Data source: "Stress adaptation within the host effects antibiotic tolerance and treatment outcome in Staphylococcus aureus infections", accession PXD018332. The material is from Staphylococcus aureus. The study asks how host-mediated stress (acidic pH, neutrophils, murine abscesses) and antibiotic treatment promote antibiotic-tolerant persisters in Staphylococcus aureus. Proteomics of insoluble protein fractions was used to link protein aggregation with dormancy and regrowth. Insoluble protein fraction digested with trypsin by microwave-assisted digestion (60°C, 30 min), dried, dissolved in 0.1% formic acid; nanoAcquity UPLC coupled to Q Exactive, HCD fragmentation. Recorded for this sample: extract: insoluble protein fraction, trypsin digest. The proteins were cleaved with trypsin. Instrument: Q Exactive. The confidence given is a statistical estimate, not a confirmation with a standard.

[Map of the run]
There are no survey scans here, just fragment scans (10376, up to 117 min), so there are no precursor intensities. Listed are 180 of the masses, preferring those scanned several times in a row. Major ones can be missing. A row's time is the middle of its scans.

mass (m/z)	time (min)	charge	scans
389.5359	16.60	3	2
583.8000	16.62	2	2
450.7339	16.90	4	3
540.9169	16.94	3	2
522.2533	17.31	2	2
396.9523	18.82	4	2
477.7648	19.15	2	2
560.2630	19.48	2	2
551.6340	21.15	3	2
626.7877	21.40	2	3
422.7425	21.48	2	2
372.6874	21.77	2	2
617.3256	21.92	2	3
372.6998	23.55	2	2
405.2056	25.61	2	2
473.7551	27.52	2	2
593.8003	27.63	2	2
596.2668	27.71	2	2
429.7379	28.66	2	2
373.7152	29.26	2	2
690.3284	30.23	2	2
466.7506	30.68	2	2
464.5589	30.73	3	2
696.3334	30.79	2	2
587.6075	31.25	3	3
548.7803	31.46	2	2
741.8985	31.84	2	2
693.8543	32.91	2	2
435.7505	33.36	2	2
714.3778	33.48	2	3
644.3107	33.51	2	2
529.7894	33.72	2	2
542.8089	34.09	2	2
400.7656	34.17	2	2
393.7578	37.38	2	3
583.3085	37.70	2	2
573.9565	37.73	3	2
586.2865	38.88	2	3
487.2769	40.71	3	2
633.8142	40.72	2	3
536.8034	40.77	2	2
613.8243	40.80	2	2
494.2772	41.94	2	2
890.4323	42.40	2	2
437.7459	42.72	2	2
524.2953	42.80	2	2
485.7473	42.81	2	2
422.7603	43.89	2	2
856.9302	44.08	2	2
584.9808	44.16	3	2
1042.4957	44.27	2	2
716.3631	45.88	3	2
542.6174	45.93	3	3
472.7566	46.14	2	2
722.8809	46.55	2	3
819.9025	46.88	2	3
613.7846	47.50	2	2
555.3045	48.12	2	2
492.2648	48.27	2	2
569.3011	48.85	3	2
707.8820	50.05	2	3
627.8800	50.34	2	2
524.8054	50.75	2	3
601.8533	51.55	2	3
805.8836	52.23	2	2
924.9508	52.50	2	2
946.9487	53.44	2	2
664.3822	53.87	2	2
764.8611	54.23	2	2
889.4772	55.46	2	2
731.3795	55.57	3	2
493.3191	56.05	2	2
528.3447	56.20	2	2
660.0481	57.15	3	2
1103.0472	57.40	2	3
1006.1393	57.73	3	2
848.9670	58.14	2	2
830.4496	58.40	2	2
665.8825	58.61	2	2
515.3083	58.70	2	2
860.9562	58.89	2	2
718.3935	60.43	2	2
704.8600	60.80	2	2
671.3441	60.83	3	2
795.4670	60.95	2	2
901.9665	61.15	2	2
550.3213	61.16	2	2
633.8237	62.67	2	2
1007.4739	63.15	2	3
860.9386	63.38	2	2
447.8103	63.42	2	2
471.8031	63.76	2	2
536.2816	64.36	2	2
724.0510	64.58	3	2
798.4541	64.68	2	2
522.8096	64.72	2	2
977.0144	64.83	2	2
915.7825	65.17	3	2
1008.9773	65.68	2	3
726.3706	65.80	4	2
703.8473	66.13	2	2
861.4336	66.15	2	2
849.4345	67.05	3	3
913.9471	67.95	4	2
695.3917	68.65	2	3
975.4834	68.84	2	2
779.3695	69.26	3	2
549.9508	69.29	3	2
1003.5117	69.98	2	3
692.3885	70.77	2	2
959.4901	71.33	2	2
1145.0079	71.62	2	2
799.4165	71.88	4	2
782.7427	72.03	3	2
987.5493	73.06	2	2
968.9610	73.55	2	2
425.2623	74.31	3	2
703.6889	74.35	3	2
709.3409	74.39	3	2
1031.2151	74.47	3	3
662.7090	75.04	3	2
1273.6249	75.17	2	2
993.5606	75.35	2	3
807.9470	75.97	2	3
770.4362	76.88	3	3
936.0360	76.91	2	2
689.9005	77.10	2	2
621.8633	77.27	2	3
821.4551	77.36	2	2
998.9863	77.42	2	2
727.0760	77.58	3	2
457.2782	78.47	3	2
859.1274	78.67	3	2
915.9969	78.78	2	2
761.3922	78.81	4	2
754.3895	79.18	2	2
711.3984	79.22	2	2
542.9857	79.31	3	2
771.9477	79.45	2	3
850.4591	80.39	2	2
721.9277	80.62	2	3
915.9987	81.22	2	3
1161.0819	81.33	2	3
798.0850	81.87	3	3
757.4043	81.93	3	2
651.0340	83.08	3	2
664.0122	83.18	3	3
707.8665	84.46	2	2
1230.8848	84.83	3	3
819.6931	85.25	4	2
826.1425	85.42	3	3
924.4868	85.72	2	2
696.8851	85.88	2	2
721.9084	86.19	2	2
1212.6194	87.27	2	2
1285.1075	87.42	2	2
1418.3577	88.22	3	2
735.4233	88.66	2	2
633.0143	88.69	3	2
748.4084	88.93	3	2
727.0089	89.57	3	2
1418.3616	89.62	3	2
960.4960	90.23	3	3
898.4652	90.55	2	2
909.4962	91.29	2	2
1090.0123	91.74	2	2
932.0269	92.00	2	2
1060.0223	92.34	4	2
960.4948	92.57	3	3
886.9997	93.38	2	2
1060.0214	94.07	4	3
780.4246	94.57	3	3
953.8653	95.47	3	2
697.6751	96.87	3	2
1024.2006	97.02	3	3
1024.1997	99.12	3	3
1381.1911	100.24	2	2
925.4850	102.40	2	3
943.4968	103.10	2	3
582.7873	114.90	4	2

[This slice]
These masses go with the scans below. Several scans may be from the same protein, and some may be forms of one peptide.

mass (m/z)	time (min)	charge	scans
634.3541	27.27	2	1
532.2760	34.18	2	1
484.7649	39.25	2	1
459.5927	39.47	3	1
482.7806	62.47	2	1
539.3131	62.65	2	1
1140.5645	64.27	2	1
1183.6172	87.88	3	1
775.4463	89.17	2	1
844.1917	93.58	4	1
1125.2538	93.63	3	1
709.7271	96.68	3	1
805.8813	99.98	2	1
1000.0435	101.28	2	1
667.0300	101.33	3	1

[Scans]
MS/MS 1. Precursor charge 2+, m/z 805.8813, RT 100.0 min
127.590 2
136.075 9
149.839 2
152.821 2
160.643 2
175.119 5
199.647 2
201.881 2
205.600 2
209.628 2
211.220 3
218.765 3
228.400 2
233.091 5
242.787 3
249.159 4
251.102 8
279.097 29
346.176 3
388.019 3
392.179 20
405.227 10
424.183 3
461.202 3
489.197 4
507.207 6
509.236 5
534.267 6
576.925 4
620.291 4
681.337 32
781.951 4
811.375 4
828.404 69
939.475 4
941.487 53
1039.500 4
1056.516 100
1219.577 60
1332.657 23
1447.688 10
Interpreted peaks:
175.12  y(1) +R
405.23  y(3) +MV
534.27  y(4) +E
681.34  y(5) +F
828.40  y(6) +F
941.49  y(7) +I
1056.52  y(8) +D
1219.58  y(9) +Y
1332.66  y(10) +L
1447.69  y(11) +D
279.10  b(2) +YD
392.18  b(3) +L
811.38  y(6)-NH3
251.10  a(2)
424.18  int FFE
507.21  int DLYD
136.08  imm. Y
Likeliest peptide: YDLYDIFFEMVR
Posterior probability: 99%
Protein: 3'-5' exonuclease DinG (dinG, Q99U34)

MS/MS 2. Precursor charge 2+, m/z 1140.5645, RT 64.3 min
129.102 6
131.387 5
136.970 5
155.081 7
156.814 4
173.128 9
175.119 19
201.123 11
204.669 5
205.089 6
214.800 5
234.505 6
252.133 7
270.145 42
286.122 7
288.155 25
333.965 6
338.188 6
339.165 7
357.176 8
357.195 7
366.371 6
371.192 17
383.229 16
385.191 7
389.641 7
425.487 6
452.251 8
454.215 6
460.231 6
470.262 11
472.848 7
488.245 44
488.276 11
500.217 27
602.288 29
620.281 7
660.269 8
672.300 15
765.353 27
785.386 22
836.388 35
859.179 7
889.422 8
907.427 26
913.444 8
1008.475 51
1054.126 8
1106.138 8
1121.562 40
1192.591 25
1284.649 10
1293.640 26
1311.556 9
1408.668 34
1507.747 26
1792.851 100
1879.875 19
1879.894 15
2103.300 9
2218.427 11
Interpreted peaks:
175.12  y(1) +R
488.25  y(4) +PTD
602.29  y(5) +N
765.35  y(6) +Y
836.39  y(7) +A
907.43  y(8) +A
1008.48  y(9) +T
1121.56  y(10) +I
1192.59  y(11) +A
1293.64  y(12) +T
1408.67  y(13) +D
1507.75  y(14) +V
1879.89  y(18)
201.12  b(2) +VT
288.16  b(3) +S
488.28  b(5) +IS
889.42  y(8)-H2O
270.15  b(3)-H2O
383.23  b(4)-H2O
470.26  b(5)-H2O
173.13  a(2)
155.08  int PG
286.12  int PGM
385.19  int PGMV
500.22  int PGMVD
Likeliest peptide: VTSISPGMVDTAITAAYNPTDR
Posterior probability: 99%
Protein: Oxidoreductase (ACR79_08810, A0A0D6GXF6)

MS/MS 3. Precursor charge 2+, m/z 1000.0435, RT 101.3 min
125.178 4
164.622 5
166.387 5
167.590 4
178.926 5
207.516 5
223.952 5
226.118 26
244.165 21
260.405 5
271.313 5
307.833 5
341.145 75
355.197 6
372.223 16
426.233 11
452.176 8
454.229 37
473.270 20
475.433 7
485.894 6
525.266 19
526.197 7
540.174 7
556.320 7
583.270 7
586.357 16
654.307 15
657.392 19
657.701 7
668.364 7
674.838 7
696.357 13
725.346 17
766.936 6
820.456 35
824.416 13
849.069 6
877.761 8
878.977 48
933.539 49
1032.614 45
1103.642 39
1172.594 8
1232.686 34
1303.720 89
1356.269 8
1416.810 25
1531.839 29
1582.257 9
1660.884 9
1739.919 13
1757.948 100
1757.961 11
Interpreted peaks:
244.17  y(2) +PK
372.22  y(3) +Q
473.27  y(4) +T
586.36  y(5) +L
657.39  y(6) +A
820.46  y(7) +Y
933.54  y(8) +L
1032.61  y(9) +V
1103.64  y(10) +A
1232.69  y(11) +E
1303.72  y(12) +A
1416.81  y(13) +I
1531.84  y(14) +D
878.98  y(16)^2 +PQ
583.27  b(5)
696.36  b(6) +I
355.20  y(3)-NH3
1739.92  y(16)-NH3
668.36  a(6)
226.12  int PQ
341.15  int PQD
454.23  int PQDI
525.27  int PQDIA
654.31  int PQDIAE
Likeliest peptide: LEPQDIAEAVLYALTQPK
Posterior probability: 99%
Protein: Oxidoreductase (ACR79_08810, A0A0D6GXF6)

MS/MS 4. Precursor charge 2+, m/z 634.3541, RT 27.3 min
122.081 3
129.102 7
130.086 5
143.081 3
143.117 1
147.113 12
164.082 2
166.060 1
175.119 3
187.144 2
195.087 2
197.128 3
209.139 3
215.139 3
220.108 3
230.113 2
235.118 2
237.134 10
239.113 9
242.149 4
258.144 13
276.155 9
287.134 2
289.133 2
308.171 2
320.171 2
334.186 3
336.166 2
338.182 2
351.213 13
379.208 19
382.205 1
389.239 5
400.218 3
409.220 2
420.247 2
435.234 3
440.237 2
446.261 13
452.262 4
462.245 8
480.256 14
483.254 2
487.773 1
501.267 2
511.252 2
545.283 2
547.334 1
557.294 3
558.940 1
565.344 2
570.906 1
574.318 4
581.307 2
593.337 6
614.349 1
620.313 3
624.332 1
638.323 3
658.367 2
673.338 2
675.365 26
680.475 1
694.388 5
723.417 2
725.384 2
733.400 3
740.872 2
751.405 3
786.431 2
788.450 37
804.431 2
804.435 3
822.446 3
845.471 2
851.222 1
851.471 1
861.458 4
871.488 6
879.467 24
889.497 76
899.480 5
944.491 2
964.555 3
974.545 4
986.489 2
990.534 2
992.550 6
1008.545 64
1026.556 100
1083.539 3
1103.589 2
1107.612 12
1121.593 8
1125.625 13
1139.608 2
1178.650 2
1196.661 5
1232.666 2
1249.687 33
Interpreted peaks:
147.11  y(1) +K
276.16  y(2) +E
389.24  y(3) +L
446.26  y(4) +G
574.32  y(5) +Q
675.37  y(6) +T
788.45  y(7) +I
889.50  y(8) +T
1026.56  y(9) +H
1125.63  y(10) +V
1196.66  y(11) +A
143.08  b(2) +AA
242.15  b(3) +V
379.21  b(4) +H
480.26  b(5) +T
593.34  b(6) +I
694.39  b(7) +T
822.45  b(8) +Q
879.47  b(9) +G
440.24  b(9)^2
992.55  b(10) +L
1121.59  b(11) +E
129.10  y(1)-H2O
130.09  y(1)-NH3
258.14  y(2)-H2O
557.29  y(5)-NH3
871.49  y(8)-H2O
1008.55  y(9)-H2O
1107.61  y(10)-H2O
1178.65  y(11)-H2O
462.25  b(5)-H2O
804.44  b(8)-H2O
861.46  b(9)-H2O
974.55  b(10)-H2O
487.77  b(10)-H2O^2
1103.59  b(11)-H2O
351.21  a(4)
452.26  a(5)
565.34  a(6)
851.47  a(9)
964.56  a(10)
187.14  int TI-CO
197.13  int TI-H2O
209.14  int VH-CO
215.14  int TI
230.11  int TQ
237.13  int VH
239.11  int HT
287.13  int TQG
308.17  int AVH
320.17  int VHT-H2O
338.18  int VHT
400.22  int ITQG
409.22  int AVHT
Likeliest peptide: AAVHTITQGLEK
Posterior probability: 99%
Protein: Oxidoreductase (ACR79_08810, A0A0D6GXF6)

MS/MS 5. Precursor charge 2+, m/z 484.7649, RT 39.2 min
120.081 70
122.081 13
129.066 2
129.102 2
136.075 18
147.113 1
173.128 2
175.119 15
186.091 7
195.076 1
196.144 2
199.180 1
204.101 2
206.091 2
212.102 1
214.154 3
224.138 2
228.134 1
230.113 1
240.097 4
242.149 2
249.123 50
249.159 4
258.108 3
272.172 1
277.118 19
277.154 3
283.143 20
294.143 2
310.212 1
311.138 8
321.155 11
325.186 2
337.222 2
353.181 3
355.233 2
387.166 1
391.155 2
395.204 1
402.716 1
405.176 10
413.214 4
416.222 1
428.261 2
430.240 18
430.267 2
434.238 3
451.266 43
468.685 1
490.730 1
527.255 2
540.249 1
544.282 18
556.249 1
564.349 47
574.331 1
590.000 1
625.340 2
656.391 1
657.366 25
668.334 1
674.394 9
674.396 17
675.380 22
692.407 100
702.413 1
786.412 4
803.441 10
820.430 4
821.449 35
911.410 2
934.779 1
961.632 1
Interpreted peaks:
175.12  y(1) +R
451.27  y(3) +IY
564.35  y(4) +I
692.41  y(5) +Q
821.45  y(6) +E
277.12  b(2) +FE
405.18  b(3) +Q
321.16  y(2)-NH3
434.24  y(3)-NH3
675.38  y(5)-NH3
803.44  y(6)-H2O
402.72  y(6)-NH3^2
387.17  b(3)-H2O
249.12  a(2)
214.15  int QI-CO
230.11  int EQ-CO
240.10  int EQ-H2O
242.15  int QI
249.16  int IY-CO
258.11  int EQ
277.15  int IY
355.23  int QII
120.08  imm. F
136.08  imm. Y
Likeliest peptide: FEQIIYR
Posterior probability: 99%
Protein: 3'-5' exonuclease DinG (dinG, Q99U34)
Further peaks fit a co-eluting peptide: FYINPTGR (2+), giving b(2) 311.14, y(4) 430.24, y(5) 544.28, y(6) 657.37, y(7) 820.43

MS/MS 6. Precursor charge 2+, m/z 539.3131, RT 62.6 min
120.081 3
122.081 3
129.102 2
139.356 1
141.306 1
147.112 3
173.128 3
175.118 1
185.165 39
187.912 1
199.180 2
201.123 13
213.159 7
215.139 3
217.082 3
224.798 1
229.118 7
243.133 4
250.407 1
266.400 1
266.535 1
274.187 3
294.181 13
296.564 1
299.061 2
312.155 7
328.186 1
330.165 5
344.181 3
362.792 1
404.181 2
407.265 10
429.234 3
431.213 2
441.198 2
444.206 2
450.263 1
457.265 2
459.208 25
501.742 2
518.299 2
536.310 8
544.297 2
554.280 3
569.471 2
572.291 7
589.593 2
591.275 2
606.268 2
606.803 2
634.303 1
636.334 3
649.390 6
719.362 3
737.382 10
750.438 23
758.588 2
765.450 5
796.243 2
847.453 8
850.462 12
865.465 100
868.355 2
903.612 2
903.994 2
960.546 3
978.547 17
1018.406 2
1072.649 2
Interpreted peaks:
147.11  y(1) +K
294.18  y(2) +F
407.27  y(3) +I
536.31  y(4) +E
649.39  y(5) +L
750.44  y(6) +T
865.47  y(7) +D
978.55  y(8) +I
213.16  b(2) +VI
328.19  b(3) +D
429.23  b(4) +T
129.10  y(1)-H2O
518.30  y(4)-H2O
847.45  y(7)-H2O
960.55  y(8)-H2O
185.17  a(2)
201.12  int ID-CO
215.14  int TL
217.08  int DT
229.12  int ID
243.13  int LE
312.16  int IDT-H2O
330.17  int IDT
344.18  int TLE
457.27  int TLEI
459.21  int DTLE
120.08  imm. F
Likeliest peptide: VIDTLEIFK
Posterior probability: 99%
Protein: 3'-5' exonuclease DinG (dinG, Q99U34)

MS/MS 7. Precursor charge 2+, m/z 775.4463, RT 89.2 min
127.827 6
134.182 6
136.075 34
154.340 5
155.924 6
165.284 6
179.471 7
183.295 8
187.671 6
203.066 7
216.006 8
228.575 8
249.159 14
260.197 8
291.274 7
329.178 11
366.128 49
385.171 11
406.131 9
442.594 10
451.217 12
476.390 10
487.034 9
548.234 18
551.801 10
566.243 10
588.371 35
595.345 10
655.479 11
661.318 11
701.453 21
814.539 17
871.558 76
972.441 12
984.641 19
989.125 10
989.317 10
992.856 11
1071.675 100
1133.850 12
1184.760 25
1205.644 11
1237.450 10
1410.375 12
Interpreted peaks:
260.20  y(2) +LK
588.37  y(5) +SQI
701.45  y(6) +I
814.54  y(7) +L
871.56  y(8) +G
984.64  y(9) +L
1071.68  y(10) +S
1184.76  y(11) +I
203.07  b(2) +SD
366.13  b(3) +Y
566.24  b(5) +IS
548.23  b(5)-H2O
661.32  b(6)-H2O
136.08  imm. Y
Likeliest peptide: SDYISLGLISQILK
Posterior probability: 99%
Protein: 3'-5' exonuclease DinG (dinG, Q99U34)

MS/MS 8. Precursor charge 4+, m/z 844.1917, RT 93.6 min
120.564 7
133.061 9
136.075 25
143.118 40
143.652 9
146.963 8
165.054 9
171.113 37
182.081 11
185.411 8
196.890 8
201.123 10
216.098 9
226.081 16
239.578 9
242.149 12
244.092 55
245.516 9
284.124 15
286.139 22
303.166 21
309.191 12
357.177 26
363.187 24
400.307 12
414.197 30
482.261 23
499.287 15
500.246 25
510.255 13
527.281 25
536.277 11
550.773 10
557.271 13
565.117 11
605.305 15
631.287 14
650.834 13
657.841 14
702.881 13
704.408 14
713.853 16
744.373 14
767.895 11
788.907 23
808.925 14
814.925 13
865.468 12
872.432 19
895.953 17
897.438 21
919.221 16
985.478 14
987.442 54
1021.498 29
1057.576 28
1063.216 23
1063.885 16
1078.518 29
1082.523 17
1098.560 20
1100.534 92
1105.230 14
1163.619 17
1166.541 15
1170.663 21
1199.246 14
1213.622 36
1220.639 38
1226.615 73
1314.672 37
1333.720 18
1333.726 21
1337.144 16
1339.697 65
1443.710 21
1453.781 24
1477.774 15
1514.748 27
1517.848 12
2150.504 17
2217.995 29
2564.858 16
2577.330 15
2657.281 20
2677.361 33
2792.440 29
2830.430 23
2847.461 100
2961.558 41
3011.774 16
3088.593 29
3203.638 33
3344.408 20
Interpreted peaks:
363.19  y(3) +SEK
500.25  y(4) +H
631.29  y(5) +M
744.37  y(6) +L
872.43  y(7) +Q
1100.53  y(9) +LD
550.77  y(9)^2
1213.62  y(10) +I
1314.67  y(11) +T
657.84  y(11)^2
1443.71  y(12) +E
1514.75  y(13) +A
895.95  y(15)^2 +YL
2677.36  y(22)
2847.46  y(24) +GL
3088.59  y(26) +QL
3203.64  y(27) +D
171.11  b(2) +AV
286.14  b(3) +D
414.20  b(4) +Q
527.28  b(5) +L
1082.52  y(9)-H2O
713.85  y(12)-NH3^2
2830.43  y(24)-NH3
510.26  b(5)-NH3
143.12  a(2)
499.29  a(5)
216.10  int DQ-CO
242.15  int QL
244.09  int DQ
357.18  int DQL
136.08  imm. Y
Likeliest peptide: AVDQLGLTYRPQQLYLAETILDQLMHSEK
Posterior probability: 99%
Protein: 3'-5' exonuclease DinG (dinG, Q99U34)

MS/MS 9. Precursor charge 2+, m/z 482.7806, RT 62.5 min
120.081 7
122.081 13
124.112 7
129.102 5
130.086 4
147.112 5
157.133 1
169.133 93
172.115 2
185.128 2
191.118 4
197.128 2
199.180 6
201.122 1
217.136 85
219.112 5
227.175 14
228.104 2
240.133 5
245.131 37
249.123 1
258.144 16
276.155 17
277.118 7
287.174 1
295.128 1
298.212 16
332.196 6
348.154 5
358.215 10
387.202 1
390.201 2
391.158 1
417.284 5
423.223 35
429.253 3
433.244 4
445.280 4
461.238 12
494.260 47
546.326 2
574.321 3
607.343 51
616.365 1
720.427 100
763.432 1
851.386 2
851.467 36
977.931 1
Interpreted peaks:
147.11  y(1) +K
276.16  y(2) +E
423.22  y(3) +F
494.26  y(4) +A
607.34  y(5) +L
720.43  y(6) +I
851.47  y(7) +M
245.13  b(2) +LM
358.22  b(3) +I
129.10  y(1)-H2O
130.09  y(1)-NH3
258.14  y(2)-H2O
217.14  a(2)
157.13  int LA-CO
185.13  int LA
191.12  int AF-CO
199.18  int IL-CO
219.11  int AF
227.18  int IL
249.12  int FE-CO
277.12  int FE
298.21  int ILA
332.20  int LAF
348.15  int AFE
429.25  int MILA
445.28  int ILAF
461.24  int LAFE
120.08  imm. F
Likeliest peptide: LMILAFEK
Posterior probability: 99%
Protein: 3'-5' exonuclease DinG (dinG, Q99U34)

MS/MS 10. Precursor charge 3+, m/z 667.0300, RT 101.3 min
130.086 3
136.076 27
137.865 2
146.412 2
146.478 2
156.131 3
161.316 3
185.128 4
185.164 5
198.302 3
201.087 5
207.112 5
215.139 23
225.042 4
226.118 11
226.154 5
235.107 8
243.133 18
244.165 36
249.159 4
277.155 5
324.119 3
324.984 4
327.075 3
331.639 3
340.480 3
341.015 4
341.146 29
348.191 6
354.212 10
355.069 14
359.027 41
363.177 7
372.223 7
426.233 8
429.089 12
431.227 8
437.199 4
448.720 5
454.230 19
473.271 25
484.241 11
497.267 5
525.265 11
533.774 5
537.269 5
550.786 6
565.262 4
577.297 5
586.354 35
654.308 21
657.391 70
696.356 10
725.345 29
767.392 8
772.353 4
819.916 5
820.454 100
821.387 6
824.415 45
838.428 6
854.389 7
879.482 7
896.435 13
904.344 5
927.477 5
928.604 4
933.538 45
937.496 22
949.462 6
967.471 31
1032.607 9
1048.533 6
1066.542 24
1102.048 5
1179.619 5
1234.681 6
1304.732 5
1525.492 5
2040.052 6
Same neutral mass as scan 3, at another charge and at about the same time. The peaks in common include that scan's y(2), y(3), y(4), y(5), y(6), y(7), y(8) and y(9).
Interpreted peaks:
244.17  y(2) +PK
372.22  y(3) +Q
473.27  y(4) +T
586.35  y(5) +L
657.39  y(6) +A
820.45  y(7) +Y
933.54  y(8) +L
1032.61  y(9) +V
243.13  b(2) +LE
696.36  b(6)
767.39  b(7) +A
896.44  b(8) +E
967.47  b(9) +A
1066.54  b(10) +V
1179.62  b(11) +L
130.09  y(1)-NH3
226.15  y(2)-H2O
354.21  y(3)-H2O
565.26  b(5)-H2O
949.46  b(9)-H2O
1048.53  b(10)-H2O
215.14  a(2)
185.13  int IA
201.09  int AE
207.11  int YA-CO
226.12  int PQ
235.11  int YA
249.16  int LY-CO
277.16  int LY
341.15  int PQD
348.19  int LYA
454.23  int PQDI
525.27  int PQDIA
654.31  int PQDIAE
136.08  imm. Y
Likeliest peptide: LEPQDIAEAVLYALTQPK
Posterior probability: 99%
Protein: Oxidoreductase (ACR79_08810, A0A0D6GXF6)

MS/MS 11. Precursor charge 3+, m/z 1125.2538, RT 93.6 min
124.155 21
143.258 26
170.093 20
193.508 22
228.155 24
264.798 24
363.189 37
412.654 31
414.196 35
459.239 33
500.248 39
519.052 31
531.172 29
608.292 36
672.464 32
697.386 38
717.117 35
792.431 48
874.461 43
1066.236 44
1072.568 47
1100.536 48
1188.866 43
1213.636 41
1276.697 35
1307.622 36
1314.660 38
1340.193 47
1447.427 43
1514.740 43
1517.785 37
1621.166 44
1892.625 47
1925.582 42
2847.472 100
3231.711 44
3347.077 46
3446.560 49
The same neutral mass as scan 8, in a different charge state and at about the same time. Recurring here: scan 8's b(4), y(3), y(4), y(9), y(10), y(11), y(13) and y(24).
Interpreted peaks:
363.19  y(3) +SEK
500.25  y(4) +H
1100.54  y(9)
1213.64  y(10) +I
1314.66  y(11) +T
1514.74  y(13) +AE
2847.47  y(24)
414.20  b(4)
697.39  b(7) +LGL
792.43  b(14)^2
1072.57  b(19)-NH3^2
Likeliest peptide: AVDQLGLTYRPQQLYLAETILDQLMHSEK
Posterior probability: 90%
Protein: 3'-5' exonuclease DinG (dinG, Q99U34)

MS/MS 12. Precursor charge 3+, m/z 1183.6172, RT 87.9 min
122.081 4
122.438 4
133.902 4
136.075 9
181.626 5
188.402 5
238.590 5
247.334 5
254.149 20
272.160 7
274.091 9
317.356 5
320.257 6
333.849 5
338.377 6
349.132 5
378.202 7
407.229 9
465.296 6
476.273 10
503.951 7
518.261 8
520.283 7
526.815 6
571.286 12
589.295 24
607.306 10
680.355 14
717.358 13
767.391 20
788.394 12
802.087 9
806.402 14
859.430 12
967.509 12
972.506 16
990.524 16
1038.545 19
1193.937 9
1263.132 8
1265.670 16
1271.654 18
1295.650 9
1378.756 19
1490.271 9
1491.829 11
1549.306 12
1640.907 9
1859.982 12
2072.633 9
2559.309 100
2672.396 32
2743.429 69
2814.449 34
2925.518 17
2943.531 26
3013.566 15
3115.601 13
Interpreted peaks:
476.27  y(4)
680.36  y(6) +GF
767.39  y(7) +S
967.51  y(9) +SI
1038.55  y(10) +A
1265.67  y(12) +NI
1378.76  y(13) +I
1491.83  y(14) +L
1859.98  y(18)
2559.31  y(24)
2672.40  y(25) +L
2743.43  y(26) +A
2814.45  y(27) +A
3013.57  y(29) +AQ
272.16  b(3) +GTL
607.31  b(6) +YTA
806.40  b(8) +QA
990.52  b(10) +AL
1271.65  y(24)-NH3^2
2925.52  y(28)-NH3
1549.31  y(30)-NH3^2
254.15  b(3)-H2O
518.26  b(5)-H2O
589.30  b(6)-H2O
717.36  b(7)-H2O
788.39  b(8)-H2O
859.43  b(9)-H2O
972.51  b(10)-H2O
378.20  int TLY
136.08  imm. Y
Likeliest peptide: GTLYTAQAALPTMLEQSSGHLINIASISGFEVTK
Posterior probability: 90%
Protein: Oxidoreductase (ACR79_08810, A0A0D6GXF6)

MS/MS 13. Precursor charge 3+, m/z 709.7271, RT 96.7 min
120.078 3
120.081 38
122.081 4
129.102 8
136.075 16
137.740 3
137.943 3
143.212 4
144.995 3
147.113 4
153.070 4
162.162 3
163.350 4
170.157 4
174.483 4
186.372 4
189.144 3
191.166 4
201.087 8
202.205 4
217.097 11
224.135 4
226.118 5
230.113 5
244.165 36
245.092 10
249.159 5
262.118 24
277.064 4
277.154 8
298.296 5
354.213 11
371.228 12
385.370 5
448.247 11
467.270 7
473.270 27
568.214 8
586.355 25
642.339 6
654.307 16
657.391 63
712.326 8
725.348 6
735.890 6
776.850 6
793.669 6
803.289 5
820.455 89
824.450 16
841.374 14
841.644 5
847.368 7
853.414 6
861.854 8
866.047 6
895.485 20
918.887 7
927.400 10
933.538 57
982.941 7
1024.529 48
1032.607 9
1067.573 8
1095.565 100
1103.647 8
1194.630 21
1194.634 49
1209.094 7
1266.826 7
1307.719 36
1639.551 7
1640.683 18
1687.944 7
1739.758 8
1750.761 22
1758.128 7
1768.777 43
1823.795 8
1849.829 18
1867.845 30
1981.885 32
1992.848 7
Compared with scan 3, the neutral mass is about 128.09 Da heavier. Shared peaks include that scan's y(2), y(4), y(5), y(6), y(7), y(8), y(9) and y(10). Shifted by that mass: scan 3's b(6) to 824.45 (b(7) here).
Interpreted peaks:
147.11  y(1) +K
244.17  y(2) +P
473.27  y(4) +TQ
586.36  y(5) +L
657.39  y(6) +A
820.46  y(7) +Y
933.54  y(8) +L
467.27  y(8)^2
1032.61  y(9) +V
1103.65  y(10) +A
371.23  b(3) +KLE
824.45  b(7)
895.49  b(8) +A
448.25  b(8)^2
1024.53  b(9) +E
1095.57  b(10) +A
1194.63  b(11) +V
1307.72  b(12) +L
735.89  b(13)^2 +Y
129.10  y(1)-H2O
354.21  y(3)-H2O
1067.57  a(10)
201.09  int AE
226.12  int PQ
230.11  int TQ
249.16  int LY-CO
277.15  int LY
654.31  int PQDIAE
136.08  imm. Y
Likeliest peptide: KLEPQDIAEAVLYALTQPK
Posterior probability: 99%
Protein: Oxidoreductase (ACR79_08810, A0A0D6GXF6)

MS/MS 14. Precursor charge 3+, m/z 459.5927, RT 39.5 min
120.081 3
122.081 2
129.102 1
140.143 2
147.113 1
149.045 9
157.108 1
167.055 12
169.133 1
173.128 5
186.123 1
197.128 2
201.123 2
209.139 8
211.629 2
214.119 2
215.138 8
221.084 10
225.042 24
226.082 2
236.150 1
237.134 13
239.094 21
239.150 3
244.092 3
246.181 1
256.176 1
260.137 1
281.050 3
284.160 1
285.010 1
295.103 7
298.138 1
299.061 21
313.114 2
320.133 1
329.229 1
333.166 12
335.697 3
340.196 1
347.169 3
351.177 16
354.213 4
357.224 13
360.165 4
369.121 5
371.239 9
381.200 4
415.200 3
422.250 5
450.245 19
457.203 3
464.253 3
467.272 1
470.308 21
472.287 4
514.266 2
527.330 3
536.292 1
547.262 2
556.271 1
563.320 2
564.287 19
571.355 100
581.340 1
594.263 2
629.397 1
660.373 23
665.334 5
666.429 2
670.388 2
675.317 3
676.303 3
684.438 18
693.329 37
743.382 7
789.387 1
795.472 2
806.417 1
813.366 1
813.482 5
Interpreted peaks:
215.14  y(2) +PV
371.24  y(3) +R
186.12  y(3)^2
470.31  y(4) +V
571.36  y(5) +T
684.44  y(6) +I
813.48  y(7) +E
237.13  b(2) +HV
351.18  b(3) +N
450.25  b(4) +V
564.29  b(5) +N
693.33  b(6) +E
347.17  b(6)^2
806.42  b(7) +I
197.13  y(2)-H2O
354.21  y(3)-NH3
666.43  y(6)-H2O
795.47  y(7)-H2O
333.17  b(3)-H2O
547.26  b(5)-NH3
675.32  b(6)-H2O
676.30  b(6)-NH3
789.39  b(7)-NH3
209.14  a(2)
422.25  a(4)
536.29  a(5)
665.33  a(6)
173.13  int TV-CO
201.12  int TV
214.12  int VN
226.08  int NE-H2O
244.09  int NE
256.18  int VR
357.22  int TVR
457.20  int NVNE
Likeliest peptide: HVNVNEITVRPV
Posterior probability: 99%
Protein: Oxidoreductase (ACR79_08810, A0A0D6GXF6)

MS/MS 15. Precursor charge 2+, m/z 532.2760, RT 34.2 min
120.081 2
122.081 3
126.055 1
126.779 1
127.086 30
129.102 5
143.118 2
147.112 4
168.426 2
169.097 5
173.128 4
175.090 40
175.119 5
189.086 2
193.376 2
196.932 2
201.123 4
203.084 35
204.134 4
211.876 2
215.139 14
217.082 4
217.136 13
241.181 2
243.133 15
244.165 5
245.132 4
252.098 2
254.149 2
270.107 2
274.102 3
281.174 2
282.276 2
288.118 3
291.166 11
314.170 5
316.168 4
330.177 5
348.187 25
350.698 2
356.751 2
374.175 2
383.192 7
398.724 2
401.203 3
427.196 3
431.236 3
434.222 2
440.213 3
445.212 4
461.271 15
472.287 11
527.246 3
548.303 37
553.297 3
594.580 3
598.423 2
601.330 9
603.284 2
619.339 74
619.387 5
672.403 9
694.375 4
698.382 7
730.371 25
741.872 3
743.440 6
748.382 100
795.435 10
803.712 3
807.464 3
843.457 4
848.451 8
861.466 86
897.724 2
Interpreted peaks:
147.11  y(1) +K
204.13  y(2) +G
291.17  y(3) +S
348.19  y(4) +G
461.27  y(5) +L
548.30  y(6) +S
619.34  y(7) +A
748.38  y(8) +E
861.47  y(9) +I
431.24  y(9)^2
203.08  b(2) +AM
316.17  b(3) +I
445.21  b(4) +E
603.28  b(6) +AS
129.10  y(1)-H2O
330.18  y(4)-H2O
601.33  y(7)-H2O
730.37  y(8)-H2O
843.46  y(9)-H2O
427.20  b(4)-H2O
175.09  a(2)
173.13  int SL-CO
201.12  int SL
215.14  int IE-CO
217.14  int MI-CO
243.13  int IE
245.13  int MI
270.11  int EAS-H2O
288.12  int EAS
314.17  int IEA
374.18  int MIE
401.20  int IEAS
Likeliest peptide: AMIEASLGSGK
Posterior probability: 99%
Protein: 3'-5' exonuclease DinG (dinG, Q99U34)

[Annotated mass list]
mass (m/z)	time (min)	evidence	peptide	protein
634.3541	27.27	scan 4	AAVHTITQGLEK	Oxidoreductase (A0A0D6GXF6)
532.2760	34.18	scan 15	AMIEASLGSGK	dinG
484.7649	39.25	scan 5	FEQIIYR	dinG
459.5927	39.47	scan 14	HVNVNEITVRPV	Oxidoreductase (A0A0D6GXF6)
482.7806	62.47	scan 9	LMILAFEK	dinG
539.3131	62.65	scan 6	VIDTLEIFK	dinG
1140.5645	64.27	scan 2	VTSISPGMVDTAITAAYNPTDR	Oxidoreductase (A0A0D6GXF6)
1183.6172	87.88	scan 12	GTLYTAQAALPTMLEQSSGHLINIASISGFEVTK	Oxidoreductase (A0A0D6GXF6)
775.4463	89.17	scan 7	SDYISLGLISQILK	dinG
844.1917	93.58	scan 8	AVDQLGLTYRPQQLYLAETILDQLMHSEK	dinG
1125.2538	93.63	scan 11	AVDQLGLTYRPQQLYLAETILDQLMHSEK	dinG
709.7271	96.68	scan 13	KLEPQDIAEAVLYALTQPK	Oxidoreductase (A0A0D6GXF6)
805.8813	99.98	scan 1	YDLYDIFFEMVR	dinG
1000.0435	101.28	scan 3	LEPQDIAEAVLYALTQPK	Oxidoreductase (A0A0D6GXF6)
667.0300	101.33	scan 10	LEPQDIAEAVLYALTQPK	Oxidoreductase (A0A0D6GXF6)

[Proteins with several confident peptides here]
- Scans 1, 5, 6, 7, 8, 9, 11 and 15: 7 peptides of 3'-5' exonuclease DinG (dinG, Q99U34). These scans cover residues 115-123, 161-168, 189-200, 214-220, 243-282 and 339-352 of its 897 residues.
- Scans 2, 3, 4, 10, 12, 13 and 14: 6 peptides of Oxidoreductase (ACR79_08810, A0A0D6GXF6). These scans cover residues 115-148, 158-169, 178-199 and 201-231 of its 231 residues.